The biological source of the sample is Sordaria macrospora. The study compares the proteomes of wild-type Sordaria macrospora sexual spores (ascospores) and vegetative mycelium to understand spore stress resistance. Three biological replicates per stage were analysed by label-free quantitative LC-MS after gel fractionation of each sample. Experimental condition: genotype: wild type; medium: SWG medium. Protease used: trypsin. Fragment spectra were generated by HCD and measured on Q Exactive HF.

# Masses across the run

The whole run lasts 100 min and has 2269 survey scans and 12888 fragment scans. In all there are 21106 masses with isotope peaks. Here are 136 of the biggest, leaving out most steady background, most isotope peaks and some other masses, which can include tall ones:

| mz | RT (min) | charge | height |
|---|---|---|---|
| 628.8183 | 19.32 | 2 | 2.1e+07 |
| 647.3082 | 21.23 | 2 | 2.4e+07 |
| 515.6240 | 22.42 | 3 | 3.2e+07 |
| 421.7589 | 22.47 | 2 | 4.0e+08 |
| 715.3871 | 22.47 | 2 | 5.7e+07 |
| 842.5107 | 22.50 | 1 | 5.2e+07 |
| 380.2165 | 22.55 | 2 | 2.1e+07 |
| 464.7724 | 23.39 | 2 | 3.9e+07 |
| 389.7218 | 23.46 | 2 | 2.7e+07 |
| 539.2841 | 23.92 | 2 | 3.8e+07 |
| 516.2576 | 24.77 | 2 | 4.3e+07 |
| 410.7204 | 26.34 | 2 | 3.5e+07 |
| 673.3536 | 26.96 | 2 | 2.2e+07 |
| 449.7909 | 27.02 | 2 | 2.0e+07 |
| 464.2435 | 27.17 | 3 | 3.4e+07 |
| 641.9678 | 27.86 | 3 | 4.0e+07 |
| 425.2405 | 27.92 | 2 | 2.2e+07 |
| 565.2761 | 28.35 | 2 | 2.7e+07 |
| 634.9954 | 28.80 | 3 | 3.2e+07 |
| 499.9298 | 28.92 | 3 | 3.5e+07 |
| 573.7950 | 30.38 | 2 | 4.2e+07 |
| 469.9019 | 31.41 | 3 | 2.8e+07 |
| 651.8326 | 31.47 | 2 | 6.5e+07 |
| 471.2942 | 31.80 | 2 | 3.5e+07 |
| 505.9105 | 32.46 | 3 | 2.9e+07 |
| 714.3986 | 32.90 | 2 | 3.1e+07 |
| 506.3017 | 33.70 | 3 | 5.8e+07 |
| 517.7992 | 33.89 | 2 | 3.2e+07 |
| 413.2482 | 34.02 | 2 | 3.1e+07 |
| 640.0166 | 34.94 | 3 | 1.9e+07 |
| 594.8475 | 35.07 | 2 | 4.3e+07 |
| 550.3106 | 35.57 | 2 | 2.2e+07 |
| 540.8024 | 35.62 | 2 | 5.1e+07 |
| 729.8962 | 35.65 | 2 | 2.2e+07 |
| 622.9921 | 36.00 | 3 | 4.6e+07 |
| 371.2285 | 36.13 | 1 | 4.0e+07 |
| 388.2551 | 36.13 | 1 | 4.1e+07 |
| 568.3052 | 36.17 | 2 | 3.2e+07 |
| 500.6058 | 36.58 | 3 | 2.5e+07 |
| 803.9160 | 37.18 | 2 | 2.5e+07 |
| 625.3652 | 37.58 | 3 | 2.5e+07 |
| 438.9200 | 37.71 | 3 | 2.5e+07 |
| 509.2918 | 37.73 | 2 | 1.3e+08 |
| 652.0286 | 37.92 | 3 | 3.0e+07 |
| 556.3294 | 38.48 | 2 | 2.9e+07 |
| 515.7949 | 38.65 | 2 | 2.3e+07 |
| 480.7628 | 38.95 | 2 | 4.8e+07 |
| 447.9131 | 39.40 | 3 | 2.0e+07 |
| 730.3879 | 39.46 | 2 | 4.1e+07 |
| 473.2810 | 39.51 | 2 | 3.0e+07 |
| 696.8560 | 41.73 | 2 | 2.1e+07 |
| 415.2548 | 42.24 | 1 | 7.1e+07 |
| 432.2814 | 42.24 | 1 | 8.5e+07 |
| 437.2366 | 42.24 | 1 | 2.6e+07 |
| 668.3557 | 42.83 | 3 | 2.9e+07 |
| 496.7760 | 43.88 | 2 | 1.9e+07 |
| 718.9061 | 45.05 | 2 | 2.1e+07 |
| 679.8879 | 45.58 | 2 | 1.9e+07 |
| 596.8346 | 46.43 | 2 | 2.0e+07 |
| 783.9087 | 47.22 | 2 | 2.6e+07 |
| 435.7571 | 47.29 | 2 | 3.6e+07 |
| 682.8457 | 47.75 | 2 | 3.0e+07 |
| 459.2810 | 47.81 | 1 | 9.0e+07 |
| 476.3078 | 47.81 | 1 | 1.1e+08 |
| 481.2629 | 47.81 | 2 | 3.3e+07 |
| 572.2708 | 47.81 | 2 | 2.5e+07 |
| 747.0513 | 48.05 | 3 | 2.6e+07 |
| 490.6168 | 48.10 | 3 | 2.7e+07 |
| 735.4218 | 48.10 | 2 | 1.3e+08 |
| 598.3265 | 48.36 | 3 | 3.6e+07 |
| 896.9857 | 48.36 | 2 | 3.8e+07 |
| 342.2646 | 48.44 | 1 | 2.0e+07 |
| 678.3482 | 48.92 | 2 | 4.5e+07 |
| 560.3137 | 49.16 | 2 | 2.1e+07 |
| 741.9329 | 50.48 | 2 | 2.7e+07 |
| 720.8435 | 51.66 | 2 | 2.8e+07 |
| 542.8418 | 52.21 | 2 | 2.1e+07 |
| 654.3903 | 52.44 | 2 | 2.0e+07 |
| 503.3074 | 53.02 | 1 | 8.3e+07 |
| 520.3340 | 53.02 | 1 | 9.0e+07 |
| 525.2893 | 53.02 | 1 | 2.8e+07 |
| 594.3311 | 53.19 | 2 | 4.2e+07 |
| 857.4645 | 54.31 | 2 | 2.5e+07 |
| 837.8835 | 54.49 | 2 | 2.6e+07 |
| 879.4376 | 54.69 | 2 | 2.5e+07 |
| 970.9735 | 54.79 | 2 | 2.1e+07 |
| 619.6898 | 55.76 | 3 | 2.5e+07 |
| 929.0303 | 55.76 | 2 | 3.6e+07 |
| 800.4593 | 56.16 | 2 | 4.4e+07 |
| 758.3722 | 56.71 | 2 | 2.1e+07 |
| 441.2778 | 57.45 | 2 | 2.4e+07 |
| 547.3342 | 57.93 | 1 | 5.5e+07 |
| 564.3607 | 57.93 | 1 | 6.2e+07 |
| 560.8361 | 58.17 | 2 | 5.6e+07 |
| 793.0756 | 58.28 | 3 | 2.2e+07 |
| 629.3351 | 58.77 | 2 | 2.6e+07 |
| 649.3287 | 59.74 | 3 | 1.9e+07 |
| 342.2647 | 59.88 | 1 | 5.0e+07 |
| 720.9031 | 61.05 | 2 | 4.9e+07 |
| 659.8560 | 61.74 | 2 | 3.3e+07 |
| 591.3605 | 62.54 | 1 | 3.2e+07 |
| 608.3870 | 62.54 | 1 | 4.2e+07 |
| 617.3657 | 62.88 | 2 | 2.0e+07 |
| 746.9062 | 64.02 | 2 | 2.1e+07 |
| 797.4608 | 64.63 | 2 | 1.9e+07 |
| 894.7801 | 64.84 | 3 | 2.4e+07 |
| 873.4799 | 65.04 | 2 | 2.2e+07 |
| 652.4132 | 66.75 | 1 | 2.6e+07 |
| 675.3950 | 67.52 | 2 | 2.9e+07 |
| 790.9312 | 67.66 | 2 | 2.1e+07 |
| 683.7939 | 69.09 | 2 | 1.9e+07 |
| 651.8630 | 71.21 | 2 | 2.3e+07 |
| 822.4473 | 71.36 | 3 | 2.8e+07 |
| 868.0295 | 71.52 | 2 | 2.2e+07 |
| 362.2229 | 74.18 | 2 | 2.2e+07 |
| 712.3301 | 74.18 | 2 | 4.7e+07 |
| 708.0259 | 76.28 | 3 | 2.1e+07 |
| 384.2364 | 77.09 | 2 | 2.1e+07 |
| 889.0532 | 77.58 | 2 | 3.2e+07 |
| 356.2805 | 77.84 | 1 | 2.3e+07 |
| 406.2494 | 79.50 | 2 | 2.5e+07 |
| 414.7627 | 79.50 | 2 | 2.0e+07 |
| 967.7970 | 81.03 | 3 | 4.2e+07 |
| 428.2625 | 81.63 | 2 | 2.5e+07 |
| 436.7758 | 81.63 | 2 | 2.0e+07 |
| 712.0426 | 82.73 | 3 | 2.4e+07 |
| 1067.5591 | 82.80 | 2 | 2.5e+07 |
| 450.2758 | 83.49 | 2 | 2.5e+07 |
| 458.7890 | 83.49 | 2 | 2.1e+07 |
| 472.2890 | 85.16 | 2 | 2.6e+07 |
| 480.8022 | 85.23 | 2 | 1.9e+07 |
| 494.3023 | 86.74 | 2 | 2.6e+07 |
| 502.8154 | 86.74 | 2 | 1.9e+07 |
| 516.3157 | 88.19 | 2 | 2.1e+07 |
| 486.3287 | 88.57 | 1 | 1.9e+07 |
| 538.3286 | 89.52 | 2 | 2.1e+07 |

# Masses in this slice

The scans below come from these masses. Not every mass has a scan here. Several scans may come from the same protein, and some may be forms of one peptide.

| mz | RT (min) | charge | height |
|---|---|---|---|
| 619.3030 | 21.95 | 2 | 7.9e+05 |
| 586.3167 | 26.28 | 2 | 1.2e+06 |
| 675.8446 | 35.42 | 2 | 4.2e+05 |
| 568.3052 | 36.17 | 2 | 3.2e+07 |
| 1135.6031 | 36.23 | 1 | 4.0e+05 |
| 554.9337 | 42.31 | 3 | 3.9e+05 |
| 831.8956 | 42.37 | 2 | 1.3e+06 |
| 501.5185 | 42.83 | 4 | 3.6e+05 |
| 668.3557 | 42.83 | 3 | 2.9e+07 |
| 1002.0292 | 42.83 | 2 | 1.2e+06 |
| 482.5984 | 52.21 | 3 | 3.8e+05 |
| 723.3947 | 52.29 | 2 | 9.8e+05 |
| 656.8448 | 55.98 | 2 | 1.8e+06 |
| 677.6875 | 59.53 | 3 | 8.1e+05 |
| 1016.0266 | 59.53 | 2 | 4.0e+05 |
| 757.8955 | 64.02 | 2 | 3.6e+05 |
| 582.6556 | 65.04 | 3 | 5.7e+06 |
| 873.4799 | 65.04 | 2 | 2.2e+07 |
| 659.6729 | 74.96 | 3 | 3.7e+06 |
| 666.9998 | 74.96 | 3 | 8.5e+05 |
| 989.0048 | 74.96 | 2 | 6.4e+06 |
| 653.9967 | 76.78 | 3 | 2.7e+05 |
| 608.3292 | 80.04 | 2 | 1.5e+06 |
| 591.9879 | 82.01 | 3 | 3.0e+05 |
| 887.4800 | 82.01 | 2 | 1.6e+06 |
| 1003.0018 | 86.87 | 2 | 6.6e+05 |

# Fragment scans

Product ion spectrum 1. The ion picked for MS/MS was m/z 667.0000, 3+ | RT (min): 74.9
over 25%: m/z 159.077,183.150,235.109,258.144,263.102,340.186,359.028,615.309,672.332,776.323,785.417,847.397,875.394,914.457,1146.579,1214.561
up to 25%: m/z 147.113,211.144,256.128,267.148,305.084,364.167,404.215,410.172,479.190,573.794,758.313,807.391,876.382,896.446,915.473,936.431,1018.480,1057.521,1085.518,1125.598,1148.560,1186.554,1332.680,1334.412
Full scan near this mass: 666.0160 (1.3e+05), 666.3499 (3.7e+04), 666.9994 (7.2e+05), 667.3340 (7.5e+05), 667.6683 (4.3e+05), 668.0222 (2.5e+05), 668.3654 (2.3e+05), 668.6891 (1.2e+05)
Peptide: TGVDFFSVPIELGPNGAEK, carrying a sodium ion in place of a proton (+21.982 Da) at an undetermined site
Reliability: strong
Other candidates: none found
Source protein: Malate dehydrogenase (SMACR_07106, A0A8S8ZPP0)
Assignments:
m/z 147.113: y1
m/z 159.077: b2
m/z 183.150: internal PI-CO
m/z 211.144: internal PI
m/z 235.109: internal FS
m/z 258.144: b3
m/z 340.186: internal PIE
m/z 404.215: y4
m/z 615.309: y6
m/z 672.332: y7
m/z 758.313: b7-H2O
m/z 776.323: b7
m/z 785.417: y8
m/z 847.397: a8
m/z 875.394: b8
m/z 896.446: y9-H2O
m/z 914.457: y9
m/z 1085.518: b10
m/z 1214.561: b11

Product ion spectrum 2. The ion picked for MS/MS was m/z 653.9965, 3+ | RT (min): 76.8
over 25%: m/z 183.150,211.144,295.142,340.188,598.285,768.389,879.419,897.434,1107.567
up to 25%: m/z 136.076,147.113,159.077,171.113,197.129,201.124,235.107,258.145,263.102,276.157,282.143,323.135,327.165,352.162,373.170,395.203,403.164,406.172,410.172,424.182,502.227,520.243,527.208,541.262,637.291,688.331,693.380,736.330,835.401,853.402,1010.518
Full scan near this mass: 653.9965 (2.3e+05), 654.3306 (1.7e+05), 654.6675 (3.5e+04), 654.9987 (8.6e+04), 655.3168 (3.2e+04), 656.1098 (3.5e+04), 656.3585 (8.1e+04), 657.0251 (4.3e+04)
Relative to scan 1, the neutral mass is about 39.01 Da lighter. Recurring here: that scan's b2, b3 and y1.
Peptide: TGVDFFSVPIELGPN[-17.0265]GAEK
Reliability: moderate
Other candidates: none found
Source protein: Malate dehydrogenase (SMACR_07106, A0A8S8ZPP0), if the peptide is right
Assignments:
m/z 147.113: y1
m/z 159.077: b2
m/z 171.113: internal LG
m/z 183.150: internal PI-CO
m/z 197.129: internal VP
m/z 211.144: internal PI
m/z 235.107: internal FS
m/z 258.145: b3
m/z 263.102: internal DF
m/z 276.157: y2
m/z 295.142: internal FF
m/z 323.135: internal PN[-17.0265]GA
m/z 340.188: internal PIE
m/z 373.170: b4
m/z 410.172: internal DFF
m/z 502.227: b5-H2O
m/z 520.243: b5
m/z 598.285: y6
m/z 637.291: y7-H2O
m/z 736.330: b7-H2O
m/z 768.389: y8
m/z 835.401: b8-H2O
m/z 853.402: b8
m/z 879.419: y9-H2O
m/z 897.434: y9
m/z 1010.518: y10
m/z 1107.567: y11

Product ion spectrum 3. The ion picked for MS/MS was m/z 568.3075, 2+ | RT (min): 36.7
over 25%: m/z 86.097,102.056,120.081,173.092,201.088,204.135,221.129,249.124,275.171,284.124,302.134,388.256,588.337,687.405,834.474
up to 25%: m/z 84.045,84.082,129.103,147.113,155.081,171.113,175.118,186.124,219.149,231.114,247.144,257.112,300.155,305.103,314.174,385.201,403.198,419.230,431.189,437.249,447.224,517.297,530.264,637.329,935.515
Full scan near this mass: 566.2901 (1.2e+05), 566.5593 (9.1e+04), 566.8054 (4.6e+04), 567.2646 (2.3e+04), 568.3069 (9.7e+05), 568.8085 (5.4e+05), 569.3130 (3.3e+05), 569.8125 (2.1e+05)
Peptide: AETFVAEIAGK
Reliability: very strong
Other candidates: none found
Source protein: Malate dehydrogenase (SMACR_07106, A0A8S8ZPP0)
Assignments:
m/z 84.045: imm. E-H2O
m/z 84.082: imm. K-NH3
m/z 86.097: imm. L/I
m/z 102.056: imm. E
m/z 120.081: imm. F
m/z 129.103: y1-H2O
m/z 147.113: y1
m/z 171.113: internal VA
m/z 173.092: a2
m/z 186.124: y2-H2O
m/z 201.088: b2
m/z 204.135: y2
m/z 219.149: internal FV-CO
m/z 221.129: internal TF-CO
m/z 231.114: internal TF-H2O
m/z 247.144: internal FV
m/z 249.124: internal TF
m/z 275.171: y3
m/z 284.124: b3-H2O
m/z 300.155: internal VAE
m/z 302.134: b3
m/z 314.174: internal AEI
m/z 388.256: y4
m/z 419.230: internal TFVA
m/z 431.189: b4-H2O
m/z 447.224: internal FVAE
m/z 517.297: y5
m/z 530.264: b5-H2O
m/z 588.337: y6
m/z 687.405: y7
m/z 834.474: y8
m/z 935.515: y9

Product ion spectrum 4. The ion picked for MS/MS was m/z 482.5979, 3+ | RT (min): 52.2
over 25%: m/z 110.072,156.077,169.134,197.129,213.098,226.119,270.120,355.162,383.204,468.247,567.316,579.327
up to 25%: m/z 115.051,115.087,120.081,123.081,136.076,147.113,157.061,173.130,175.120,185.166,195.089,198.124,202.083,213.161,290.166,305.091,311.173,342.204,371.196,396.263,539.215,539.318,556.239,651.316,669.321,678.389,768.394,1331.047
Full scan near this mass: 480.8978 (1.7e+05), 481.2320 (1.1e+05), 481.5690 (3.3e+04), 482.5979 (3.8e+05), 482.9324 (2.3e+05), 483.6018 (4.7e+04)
Peptide: SNPQELVVPVIGGH
Reliability: very strong
Other candidates: none found
Source protein: Malate dehydrogenase (SMACR_07106, A0A8S8ZPP0)
Assignments:
m/z 110.072: imm. H
m/z 115.051: internal GG
m/z 156.077: y1
m/z 169.134: internal VP-CO
m/z 185.166: internal LV-CO
m/z 195.089: y2-H2O
m/z 197.129: internal VP
m/z 198.124: internal PQ-CO
m/z 202.083: b2
m/z 213.098: y2
m/z 213.161: internal LV
m/z 226.119: internal PQ
m/z 270.120: y3
m/z 290.166: y6^2+
m/z 342.204: internal ELV
m/z 355.162: internal PQE
m/z 371.196: internal QEL
m/z 383.204: y4
m/z 468.247: internal PQEL
m/z 539.215: b5-NH3
m/z 556.239: b5
m/z 567.316: internal PQELV
m/z 579.327: y6
m/z 651.316: b6-H2O
m/z 669.321: b6
m/z 678.389: y7
m/z 768.394: b7

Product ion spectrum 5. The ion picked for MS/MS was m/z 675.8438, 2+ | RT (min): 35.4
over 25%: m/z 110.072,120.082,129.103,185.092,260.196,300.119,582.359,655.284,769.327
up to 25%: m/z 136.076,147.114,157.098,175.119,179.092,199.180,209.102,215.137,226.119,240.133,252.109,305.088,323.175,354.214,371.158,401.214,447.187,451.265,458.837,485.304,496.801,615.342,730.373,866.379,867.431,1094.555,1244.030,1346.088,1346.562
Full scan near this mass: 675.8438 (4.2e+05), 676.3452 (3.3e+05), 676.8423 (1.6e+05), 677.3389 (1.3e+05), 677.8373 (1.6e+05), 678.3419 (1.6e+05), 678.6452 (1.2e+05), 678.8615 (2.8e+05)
Peptide: [+27.9949]-GVDFAHNPPQKL
Reliability: strong
Other candidates: none found
Source protein: Malate dehydrogenase (SMACR_07106, A0A8S8ZPP0)
Assignments:
m/z 110.072: imm. H
m/z 120.082: imm. F
m/z 157.098: a2
m/z 185.092: b2
m/z 209.102: internal AH
m/z 226.119: internal PQ
m/z 252.109: internal HN
m/z 260.196: y2
m/z 300.119: b3
m/z 354.214: internal PQK
m/z 447.187: b4
m/z 451.265: internal PPQK
m/z 485.304: y4
m/z 582.359: y5
m/z 655.284: b6
m/z 769.327: b7
m/z 866.379: b8

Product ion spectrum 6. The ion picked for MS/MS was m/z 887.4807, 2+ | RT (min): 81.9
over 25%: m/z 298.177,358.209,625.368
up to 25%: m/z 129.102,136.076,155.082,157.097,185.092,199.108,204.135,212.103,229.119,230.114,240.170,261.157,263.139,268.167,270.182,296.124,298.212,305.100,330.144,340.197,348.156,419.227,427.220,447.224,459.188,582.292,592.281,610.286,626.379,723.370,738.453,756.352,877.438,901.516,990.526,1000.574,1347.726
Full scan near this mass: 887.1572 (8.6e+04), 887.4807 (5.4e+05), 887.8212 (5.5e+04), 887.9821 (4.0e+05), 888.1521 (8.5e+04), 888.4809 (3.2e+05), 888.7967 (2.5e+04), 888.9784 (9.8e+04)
Peptide: [+27.9949]-GLVEPSYVYLPGIPGGK
Reliability: strong
Other candidates: none found
Source protein: Malate dehydrogenase (SMACR_07106, A0A8S8ZPP0)
Assignments:
m/z 129.102: y1-H2O
m/z 136.076: imm. Y
m/z 155.082: internal PG
m/z 157.097: internal PS-CO
m/z 185.092: internal PS
m/z 199.108: b2
m/z 204.135: y2
m/z 212.103: internal PGG
m/z 229.119: internal VE
m/z 261.157: y3
m/z 263.139: internal YV
m/z 268.167: internal LPG
m/z 270.182: a3
m/z 298.177: b3
m/z 330.144: internal PSY-H2O
m/z 340.197: y4-H2O
m/z 348.156: internal PSY
m/z 358.209: y4
m/z 427.220: b4
m/z 447.224: internal PSYV
m/z 610.286: internal PSYVY
m/z 625.368: y7
m/z 723.370: internal PSYVYL
m/z 738.453: y8
m/z 756.352: b7-H2O
m/z 901.516: y9
m/z 1347.726: y13

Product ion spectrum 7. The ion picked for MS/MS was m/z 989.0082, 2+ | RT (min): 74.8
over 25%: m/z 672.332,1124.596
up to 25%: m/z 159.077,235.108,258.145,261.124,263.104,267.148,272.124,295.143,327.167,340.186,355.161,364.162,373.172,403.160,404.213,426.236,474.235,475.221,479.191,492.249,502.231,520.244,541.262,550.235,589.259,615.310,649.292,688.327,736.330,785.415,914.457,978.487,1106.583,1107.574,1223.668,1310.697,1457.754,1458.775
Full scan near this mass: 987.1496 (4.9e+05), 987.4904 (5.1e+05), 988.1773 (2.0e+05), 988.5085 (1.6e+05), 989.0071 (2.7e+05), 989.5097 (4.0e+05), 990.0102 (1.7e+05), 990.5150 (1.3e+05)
Compared with scan 1, the neutral mass is about 21.98 Da lighter. The peaks in common include scan 1's b2, b3, y4, y6, y7, y8 and y9.
Peptide: TGVDFFSVPIELGPNGAEK
Reliability: very strong
Other candidates: none found
Source protein: Malate dehydrogenase (SMACR_07106, A0A8S8ZPP0)
Assignments:
m/z 159.077: b2
m/z 235.108: internal FS
m/z 258.145: b3
m/z 263.104: internal DF
m/z 267.148: internal FF-CO
m/z 272.124: internal GVD
m/z 295.143: internal FF
m/z 340.186: internal PIE
m/z 355.161: b4-H2O
m/z 373.172: b4
m/z 404.213: y4
m/z 492.249: a5
m/z 502.231: b5-H2O
m/z 520.244: b5
m/z 615.310: y6
m/z 672.332: y7
m/z 736.330: b7-H2O
m/z 785.415: y8
m/z 914.457: y9
m/z 1106.583: y11-H2O
m/z 1107.574: y11-NH3
m/z 1124.596: y11
m/z 1223.668: y12
m/z 1310.697: y13
m/z 1457.754: y14

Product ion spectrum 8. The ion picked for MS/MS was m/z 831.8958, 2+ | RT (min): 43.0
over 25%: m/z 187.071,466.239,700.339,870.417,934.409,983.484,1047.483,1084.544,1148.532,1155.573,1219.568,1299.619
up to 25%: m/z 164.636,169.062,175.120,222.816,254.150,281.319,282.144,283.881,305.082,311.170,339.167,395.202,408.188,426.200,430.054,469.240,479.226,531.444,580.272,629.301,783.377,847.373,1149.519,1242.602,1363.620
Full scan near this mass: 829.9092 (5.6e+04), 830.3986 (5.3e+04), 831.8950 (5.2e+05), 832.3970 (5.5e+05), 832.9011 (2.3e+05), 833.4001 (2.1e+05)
Peptide: EGLGSATLSM[+15.9949]AYAGYR
Reliability: very strong
Other candidates: none found
Source protein: Malate dehydrogenase (SMACR_07106, A0A8S8ZPP0)
Assignments:
m/z 169.062: b2-H2O
m/z 175.120: y1
m/z 187.071: b2
m/z 282.144: b3-H2O
m/z 339.167: b4-H2O
m/z 395.202: y3
m/z 426.200: b5-H2O
m/z 466.239: y4
m/z 629.301: y5
m/z 700.339: y6
m/z 783.377: y7-CH4SO
m/z 847.373: y7
m/z 934.409: y8
m/z 983.484: y9-CH4SO
m/z 1047.483: y9
m/z 1084.544: y10-CH4SO
m/z 1148.532: y10
m/z 1155.573: y11-CH4SO
m/z 1219.568: y11
m/z 1242.602: y12-CH4SO
m/z 1299.619: y13-CH4SO
m/z 1363.620: y13

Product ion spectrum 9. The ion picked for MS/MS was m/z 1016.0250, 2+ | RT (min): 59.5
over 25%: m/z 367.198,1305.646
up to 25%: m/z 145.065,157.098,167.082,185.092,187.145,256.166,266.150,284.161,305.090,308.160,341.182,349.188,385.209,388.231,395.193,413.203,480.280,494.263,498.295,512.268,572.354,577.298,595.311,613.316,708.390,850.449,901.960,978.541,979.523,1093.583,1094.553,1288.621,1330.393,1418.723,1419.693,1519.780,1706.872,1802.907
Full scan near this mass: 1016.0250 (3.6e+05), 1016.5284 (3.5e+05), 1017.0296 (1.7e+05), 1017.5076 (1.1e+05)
Peptide: [+27.9949]-VTPSVTIPDDKYDALVNR
Reliability: strong
Other candidates: none found
Source protein: Malate dehydrogenase (SMACR_07106, A0A8S8ZPP0)
Assignments:
m/z 157.098: internal PS-CO
m/z 167.082: internal PS-H2O
m/z 185.092: internal PS
m/z 266.150: internal PSV-H2O
m/z 284.161: internal PSV
m/z 308.160: b3-H2O
m/z 385.209: a4
m/z 388.231: y3
m/z 395.193: b4-H2O
m/z 413.203: b4
m/z 494.263: b5-H2O
m/z 498.295: internal PSVTI
m/z 512.268: b5
m/z 572.354: y5
m/z 595.311: b6-H2O
m/z 613.316: b6
m/z 708.390: b7-H2O
m/z 850.449: y7
m/z 901.960: y16^2+
m/z 978.541: y8
m/z 1093.583: y9
m/z 1288.621: y11-NH3
m/z 1305.646: y11
m/z 1418.723: y12
m/z 1519.780: y13
m/z 1802.907: y16

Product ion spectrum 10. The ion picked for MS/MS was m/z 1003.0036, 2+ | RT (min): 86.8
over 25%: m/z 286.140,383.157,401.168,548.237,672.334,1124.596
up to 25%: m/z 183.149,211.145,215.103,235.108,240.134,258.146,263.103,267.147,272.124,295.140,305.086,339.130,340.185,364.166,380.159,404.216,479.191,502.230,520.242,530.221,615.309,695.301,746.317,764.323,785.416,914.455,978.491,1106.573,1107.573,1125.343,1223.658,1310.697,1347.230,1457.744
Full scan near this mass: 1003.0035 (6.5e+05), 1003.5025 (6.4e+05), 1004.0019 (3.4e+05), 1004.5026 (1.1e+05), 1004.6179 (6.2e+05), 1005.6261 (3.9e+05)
Compared with scan 7, this peptide measures about 27.99 Da heavier. Recurring here: that scan's y4, y6, y7, y8, y9, y11, y12 and y13. Moved by the same mass: that scan's b3 to 286.140, b4 to 401.168, b5 to 548.237.
Peptide: [+27.9949]-TGVDFFSVPIELGPNGAEK
Reliability: strong
Other candidates: none found
Source protein: Malate dehydrogenase (SMACR_07106, A0A8S8ZPP0)
Assignments:
m/z 183.149: internal PI-CO
m/z 211.145: internal PI
m/z 215.103: internal VD
m/z 235.108: internal FS
m/z 258.146: a3
m/z 263.103: internal DF
m/z 272.124: internal GVD
m/z 286.140: b3
m/z 340.185: internal PIE
m/z 383.157: b4-H2O
m/z 401.168: b4
m/z 404.216: y4
m/z 520.242: a5
m/z 530.221: b5-H2O
m/z 548.237: b5
m/z 615.309: y6
m/z 672.334: y7
m/z 695.301: b6
m/z 764.323: b7-H2O
m/z 785.416: y8
m/z 914.455: y9
m/z 1106.573: y11-H2O
m/z 1107.573: y11-NH3
m/z 1124.596: y11
m/z 1223.658: y12
m/z 1310.697: y13

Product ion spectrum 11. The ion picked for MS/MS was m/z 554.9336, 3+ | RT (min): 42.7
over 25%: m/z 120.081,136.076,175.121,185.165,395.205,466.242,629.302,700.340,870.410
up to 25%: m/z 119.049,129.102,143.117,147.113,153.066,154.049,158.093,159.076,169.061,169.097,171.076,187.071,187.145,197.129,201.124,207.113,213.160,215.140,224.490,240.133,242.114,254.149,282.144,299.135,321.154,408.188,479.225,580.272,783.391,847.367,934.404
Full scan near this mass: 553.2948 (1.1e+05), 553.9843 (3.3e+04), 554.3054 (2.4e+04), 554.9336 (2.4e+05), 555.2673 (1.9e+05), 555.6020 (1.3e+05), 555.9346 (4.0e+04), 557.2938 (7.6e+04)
Same neutral mass as scan 8, in a different charge state and at about the same time. Recurring here: that scan's b2, y1, y3, y4, y5, y6, y7 and y8.
Peptide: EGLGSATLSM[+15.9949]AYAGYR
Reliability: very strong
Other candidates: none found
Source protein: Malate dehydrogenase (SMACR_07106, A0A8S8ZPP0)
Assignments:
m/z 136.076: imm. Y
m/z 158.093: y1-NH3
m/z 159.076: a2
m/z 169.061: b2-H2O
m/z 175.121: y1
m/z 187.071: b2
m/z 187.145: internal TL-CO
m/z 197.129: internal TL-H2O
m/z 201.124: internal LS
m/z 215.140: internal TL
m/z 282.144: b3-H2O
m/z 321.154: y2-NH3
m/z 395.205: y3
m/z 466.242: y4
m/z 629.302: y5
m/z 700.340: y6
m/z 847.367: y7
m/z 870.410: y8-CH4SO
m/z 934.404: y8

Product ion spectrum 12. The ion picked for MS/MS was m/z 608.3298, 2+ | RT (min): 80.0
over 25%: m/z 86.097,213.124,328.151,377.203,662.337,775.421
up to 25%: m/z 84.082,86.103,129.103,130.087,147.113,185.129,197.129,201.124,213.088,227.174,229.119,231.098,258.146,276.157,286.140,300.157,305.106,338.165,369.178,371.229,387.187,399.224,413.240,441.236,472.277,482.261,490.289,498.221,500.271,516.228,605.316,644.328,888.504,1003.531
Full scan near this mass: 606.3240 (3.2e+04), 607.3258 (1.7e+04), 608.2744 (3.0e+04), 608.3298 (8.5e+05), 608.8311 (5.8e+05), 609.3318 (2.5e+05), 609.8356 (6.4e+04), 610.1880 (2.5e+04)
Peptide: [+27.9949]-AIDILGDITEK
Reliability: strong
Other candidates: none found
Source protein: Malate dehydrogenase (SMACR_07106, A0A8S8ZPP0)
Assignments:
m/z 84.082: imm. K-NH3
m/z 86.097: imm. L/I
m/z 129.103: y1-H2O
m/z 130.087: y1-NH3
m/z 147.113: y1
m/z 185.129: a2
m/z 201.124: internal ID-CO
m/z 213.088: internal TE-H2O
m/z 213.124: b2
m/z 227.174: internal IL
m/z 229.119: internal ID
m/z 231.098: internal TE
m/z 258.146: y2-H2O
m/z 276.157: y2
m/z 286.140: internal LGD
m/z 300.157: a3
m/z 328.151: b3
m/z 377.203: y3
m/z 387.187: internal GDIT
m/z 399.224: internal DILG
m/z 413.240: a4
m/z 441.236: b4
m/z 472.277: y4-H2O
m/z 490.289: y4
m/z 605.316: y5
m/z 644.328: y6-H2O
m/z 662.337: y6
m/z 775.421: y7
m/z 888.504: y8
m/z 1003.531: y9

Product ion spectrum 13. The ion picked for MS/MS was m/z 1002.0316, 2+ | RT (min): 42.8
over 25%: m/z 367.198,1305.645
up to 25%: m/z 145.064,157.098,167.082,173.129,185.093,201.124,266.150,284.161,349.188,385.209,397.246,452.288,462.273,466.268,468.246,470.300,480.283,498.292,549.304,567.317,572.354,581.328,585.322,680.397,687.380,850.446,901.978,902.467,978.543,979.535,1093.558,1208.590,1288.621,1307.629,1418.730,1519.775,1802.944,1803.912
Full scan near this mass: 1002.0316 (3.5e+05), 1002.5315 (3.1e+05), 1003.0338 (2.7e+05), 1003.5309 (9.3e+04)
Relative to scan 9, this peptide measures about 27.99 Da lighter. Recurring here: scan 9's y5, y7, y8, y11, y12, y13, y16 and y16^2+. Moved by the same mass: scan 9's b4 to 385.209, b6 to 585.322.
Peptide: VTPSVTIPDDKYDALVNR
Reliability: very strong
Other candidates: none found
Source protein: Malate dehydrogenase (SMACR_07106, A0A8S8ZPP0)
Assignments:
m/z 157.098: internal PS-CO
m/z 167.082: internal PS-H2O
m/z 173.129: a2
m/z 185.093: internal PS
m/z 201.124: b2
m/z 266.150: internal PSV-H2O
m/z 284.161: internal PSV
m/z 367.198: b4-H2O
m/z 385.209: b4
m/z 466.268: b5-H2O
m/z 498.292: internal PSVTI
m/z 567.317: b6-H2O
m/z 572.354: y5
m/z 585.322: b6
m/z 680.397: b7-H2O
m/z 687.380: y6
m/z 850.446: y7
m/z 901.978: y16^2+
m/z 978.543: y8
m/z 1093.558: y9
m/z 1208.590: y10
m/z 1288.621: y11-NH3
m/z 1305.645: y11
m/z 1418.730: y12
m/z 1519.775: y13
m/z 1802.944: y16

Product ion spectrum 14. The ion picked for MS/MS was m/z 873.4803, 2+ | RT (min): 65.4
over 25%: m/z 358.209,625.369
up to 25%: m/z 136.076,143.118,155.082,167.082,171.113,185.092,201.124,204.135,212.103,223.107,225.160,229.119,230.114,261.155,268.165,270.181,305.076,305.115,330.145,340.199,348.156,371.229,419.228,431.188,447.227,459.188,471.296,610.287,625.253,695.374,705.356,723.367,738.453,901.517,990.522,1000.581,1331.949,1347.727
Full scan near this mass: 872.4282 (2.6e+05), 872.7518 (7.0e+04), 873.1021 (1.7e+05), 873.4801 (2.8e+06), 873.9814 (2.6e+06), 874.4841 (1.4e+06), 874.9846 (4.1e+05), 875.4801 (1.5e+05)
Relative to scan 6, the neutral mass is about 28.00 Da lighter. The peaks in common include that scan's y2, y3, y4, y7, y8, y9 and y13. Shifted by that mass: that scan's b2 to 171.113, b3 to 270.181.
Peptide: GLVEPSYVYLPGIPGGK
Reliability: very strong
Other candidates: none found
Source protein: Malate dehydrogenase (SMACR_07106, A0A8S8ZPP0)
Assignments:
m/z 136.076: imm. Y
m/z 143.118: a2
m/z 155.082: internal PG
m/z 167.082: internal PS-H2O
m/z 171.113: b2
m/z 185.092: internal PS
m/z 201.124: internal VE-CO
m/z 204.135: y2
m/z 212.103: internal PGG
m/z 229.119: internal VE
m/z 261.155: y3
m/z 268.165: internal LPG
m/z 270.181: b3
m/z 330.145: internal PSY-H2O
m/z 340.199: y4-H2O
m/z 348.156: internal PSY
m/z 358.209: y4
m/z 447.227: internal PSYV
m/z 471.296: y5
m/z 610.287: internal PSYVY
m/z 625.369: y7
m/z 738.453: y8
m/z 901.517: y9
m/z 1000.581: y10
m/z 1347.727: y13

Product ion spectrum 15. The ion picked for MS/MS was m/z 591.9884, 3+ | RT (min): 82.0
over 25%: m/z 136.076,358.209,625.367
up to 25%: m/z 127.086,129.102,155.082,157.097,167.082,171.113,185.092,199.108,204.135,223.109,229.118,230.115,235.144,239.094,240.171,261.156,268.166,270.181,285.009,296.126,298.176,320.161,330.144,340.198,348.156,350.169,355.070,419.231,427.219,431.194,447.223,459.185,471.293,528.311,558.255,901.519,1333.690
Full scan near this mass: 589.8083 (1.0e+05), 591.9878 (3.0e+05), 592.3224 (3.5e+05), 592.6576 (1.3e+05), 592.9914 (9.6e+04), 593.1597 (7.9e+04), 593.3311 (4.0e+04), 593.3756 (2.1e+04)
Same neutral mass as scan 6, in a different charge state and at about the same time. Recurring here: scan 6's b2, b3, b4, y2, y3, y4, y7 and y9.
Peptide: [+27.9949]-GLVEPSYVYLPGIPGGK
Reliability: strong
Other candidates: none found
Source protein: Malate dehydrogenase (SMACR_07106, A0A8S8ZPP0)
Assignments:
m/z 127.086: internal PG-CO
m/z 129.102: y1-H2O
m/z 136.076: imm. Y
m/z 155.082: internal PG
m/z 157.097: internal PS-CO
m/z 167.082: internal PS-H2O
m/z 171.113: a2
m/z 185.092: internal PS
m/z 199.108: b2
m/z 204.135: y2
m/z 229.118: internal VE
m/z 261.156: y3
m/z 268.166: internal LPG
m/z 270.181: a3
m/z 298.176: b3
m/z 330.144: internal PSY-H2O
m/z 340.198: y4-H2O
m/z 348.156: internal PSY
m/z 350.169: internal SYV
m/z 358.209: y4
m/z 427.219: b4
m/z 447.223: internal PSYV
m/z 471.293: y5
m/z 528.311: y6
m/z 625.367: y7
m/z 901.519: y9

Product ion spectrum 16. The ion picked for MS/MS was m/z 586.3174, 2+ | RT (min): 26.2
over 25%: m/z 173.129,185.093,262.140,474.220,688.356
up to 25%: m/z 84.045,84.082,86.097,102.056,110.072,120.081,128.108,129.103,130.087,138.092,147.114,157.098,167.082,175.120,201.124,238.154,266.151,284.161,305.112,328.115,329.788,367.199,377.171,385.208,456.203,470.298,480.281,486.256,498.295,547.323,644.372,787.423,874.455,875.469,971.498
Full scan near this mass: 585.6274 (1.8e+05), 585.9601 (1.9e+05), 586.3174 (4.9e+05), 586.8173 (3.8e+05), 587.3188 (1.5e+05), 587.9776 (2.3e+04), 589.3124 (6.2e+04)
Relative to scan 13, the neutral mass is about 831.43 Da lighter. Recurring here: scan 13's b2 and b4. Shifted by that mass: scan 13's y8 to 147.114 (y1 here), y10 to 377.171 (y3 here), y11 to 474.220 (y4 here), y13 to 688.356 (y6 here), y16 to 971.498 (y9 here).
Peptide: VTPSVTIPDDK
Reliability: very strong
Other candidates: none found
Source protein: Malate dehydrogenase (SMACR_07106, A0A8S8ZPP0)
Assignments:
m/z 84.082: imm. K-NH3
m/z 86.097: imm. L/I
m/z 129.103: y1-H2O
m/z 130.087: y1-NH3
m/z 147.114: y1
m/z 157.098: internal PS-CO
m/z 167.082: internal PS-H2O
m/z 173.129: a2
m/z 185.093: internal PS
m/z 201.124: b2
m/z 262.140: y2
m/z 266.151: internal PSV-H2O
m/z 284.161: internal PSV
m/z 328.115: internal PDD
m/z 367.199: b4-H2O
m/z 377.171: y3
m/z 385.208: b4
m/z 456.203: y4-H2O
m/z 474.220: y4
m/z 486.256: y9^2+
m/z 498.295: internal PSVTI
m/z 688.356: y6
m/z 787.423: y7
m/z 874.455: y8
m/z 971.498: y9

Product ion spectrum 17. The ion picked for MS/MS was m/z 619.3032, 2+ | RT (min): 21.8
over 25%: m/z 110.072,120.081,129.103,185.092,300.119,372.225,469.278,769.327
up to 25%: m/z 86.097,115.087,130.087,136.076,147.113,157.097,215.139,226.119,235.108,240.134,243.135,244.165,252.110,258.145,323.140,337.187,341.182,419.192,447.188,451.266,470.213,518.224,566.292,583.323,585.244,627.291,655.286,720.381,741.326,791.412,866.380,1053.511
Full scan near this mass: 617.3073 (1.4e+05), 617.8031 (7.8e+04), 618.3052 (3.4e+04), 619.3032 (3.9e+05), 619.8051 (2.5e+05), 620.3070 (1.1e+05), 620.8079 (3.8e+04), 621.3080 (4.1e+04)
Compared with scan 5, this peptide measures about 113.08 Da lighter. The peaks in common include that scan's b2, b3, b4, b6, b7 and b8. Moved by the same mass: that scan's y2 to 147.113 (y1 here), y4 to 372.225 (y3 here), y5 to 469.278 (y4 here).
Peptide: [+27.9949]-GVDFAHNPPQK
Reliability: strong
Other candidates: none found
Source protein: Malate dehydrogenase (SMACR_07106, A0A8S8ZPP0)
Assignments:
m/z 110.072: imm. H
m/z 120.081: imm. F
m/z 129.103: y1-H2O
m/z 130.087: y1-NH3
m/z 147.113: y1
m/z 157.097: a2
m/z 185.092: b2
m/z 226.119: internal PQ
m/z 252.110: internal HN
m/z 258.145: y2-NH3
m/z 300.119: b3
m/z 372.225: y3
m/z 419.192: a4
m/z 447.188: b4
m/z 451.266: y4-H2O
m/z 469.278: y4
m/z 470.213: internal FAHN
m/z 518.224: b5
m/z 566.292: y5-NH3
m/z 583.323: y5
m/z 627.291: a6
m/z 655.286: b6
m/z 720.381: y6
m/z 769.327: b7
m/z 791.412: y7
m/z 866.380: b8
m/z 1053.511: y9

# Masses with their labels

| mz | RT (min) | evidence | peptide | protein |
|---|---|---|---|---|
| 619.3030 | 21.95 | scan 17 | [+27.9949]-GVDFAHNPPQK | Malate dehydrogenase (A0A8S8ZPP0) |
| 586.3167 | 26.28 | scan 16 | VTPSVTIPDDK | Malate dehydrogenase (A0A8S8ZPP0) |
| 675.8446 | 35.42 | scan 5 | [+27.9949]-GVDFAHNPPQKL | Malate dehydrogenase (A0A8S8ZPP0) |
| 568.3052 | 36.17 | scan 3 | AETFVAEIAGK | Malate dehydrogenase (A0A8S8ZPP0) |
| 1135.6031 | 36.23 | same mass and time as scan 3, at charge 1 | AETFVAEIAGK | Malate dehydrogenase (A0A8S8ZPP0) |
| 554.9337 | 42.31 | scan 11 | EGLGSATLSM[+15.9949]AYAGYR | Malate dehydrogenase (A0A8S8ZPP0) |
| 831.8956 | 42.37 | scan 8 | EGLGSATLSM[+15.9949]AYAGYR | Malate dehydrogenase (A0A8S8ZPP0) |
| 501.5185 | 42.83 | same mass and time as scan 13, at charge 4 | VTPSVTIPDDKYDALVNR | Malate dehydrogenase (A0A8S8ZPP0) |
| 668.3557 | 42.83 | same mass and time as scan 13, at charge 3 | VTPSVTIPDDKYDALVNR | Malate dehydrogenase (A0A8S8ZPP0) |
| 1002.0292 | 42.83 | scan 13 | VTPSVTIPDDKYDALVNR | Malate dehydrogenase (A0A8S8ZPP0) |
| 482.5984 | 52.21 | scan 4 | SNPQELVVPVIGGH | Malate dehydrogenase (A0A8S8ZPP0) |
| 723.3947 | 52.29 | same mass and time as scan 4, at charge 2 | SNPQELVVPVIGGH | Malate dehydrogenase (A0A8S8ZPP0) |
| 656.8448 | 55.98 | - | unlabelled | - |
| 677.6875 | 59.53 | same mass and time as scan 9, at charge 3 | [+27.9949]-VTPSVTIPDDKYDALVNR | Malate dehydrogenase (A0A8S8ZPP0) |
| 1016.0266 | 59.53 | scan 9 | [+27.9949]-VTPSVTIPDDKYDALVNR | Malate dehydrogenase (A0A8S8ZPP0) |
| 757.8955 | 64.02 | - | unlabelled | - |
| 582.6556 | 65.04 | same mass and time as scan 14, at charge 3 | GLVEPSYVYLPGIPGGK | Malate dehydrogenase (A0A8S8ZPP0) |
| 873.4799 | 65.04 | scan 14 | GLVEPSYVYLPGIPGGK | Malate dehydrogenase (A0A8S8ZPP0) |
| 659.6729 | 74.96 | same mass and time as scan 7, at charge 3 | TGVDFFSVPIELGPNGAEK | Malate dehydrogenase (A0A8S8ZPP0) |
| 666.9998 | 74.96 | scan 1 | TGVDFFSVPIELGPNGAEK with a sodium ion in place of a proton (+21.982 Da) (unlocalised) | Malate dehydrogenase (A0A8S8ZPP0) |
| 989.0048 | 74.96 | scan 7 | TGVDFFSVPIELGPNGAEK | Malate dehydrogenase (A0A8S8ZPP0) |
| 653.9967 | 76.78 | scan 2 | TGVDFFSVPIELGPN[-17.0265]GAEK (uncertain) | Malate dehydrogenase (A0A8S8ZPP0), if the peptide is right |
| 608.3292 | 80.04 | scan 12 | [+27.9949]-AIDILGDITEK | Malate dehydrogenase (A0A8S8ZPP0) |
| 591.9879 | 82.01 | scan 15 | [+27.9949]-GLVEPSYVYLPGIPGGK | Malate dehydrogenase (A0A8S8ZPP0) |
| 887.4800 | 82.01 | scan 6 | [+27.9949]-GLVEPSYVYLPGIPGGK | Malate dehydrogenase (A0A8S8ZPP0) |
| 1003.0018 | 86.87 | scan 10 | [+27.9949]-TGVDFFSVPIELGPNGAEK | Malate dehydrogenase (A0A8S8ZPP0) |

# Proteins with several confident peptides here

- Scans 1, 3, 4, 5, 6, 7, 8, 9, 10, 11, 12, 13, 14, 15, 16 and 17: 10 peptides of Malate dehydrogenase (SMACR_07106, A0A8S8ZPP0). These scans cover residues 155-179, 191-208, 221-236, 250-266, 272-301 and 320-331 of its 331 residues. Scan 2 may belong here too.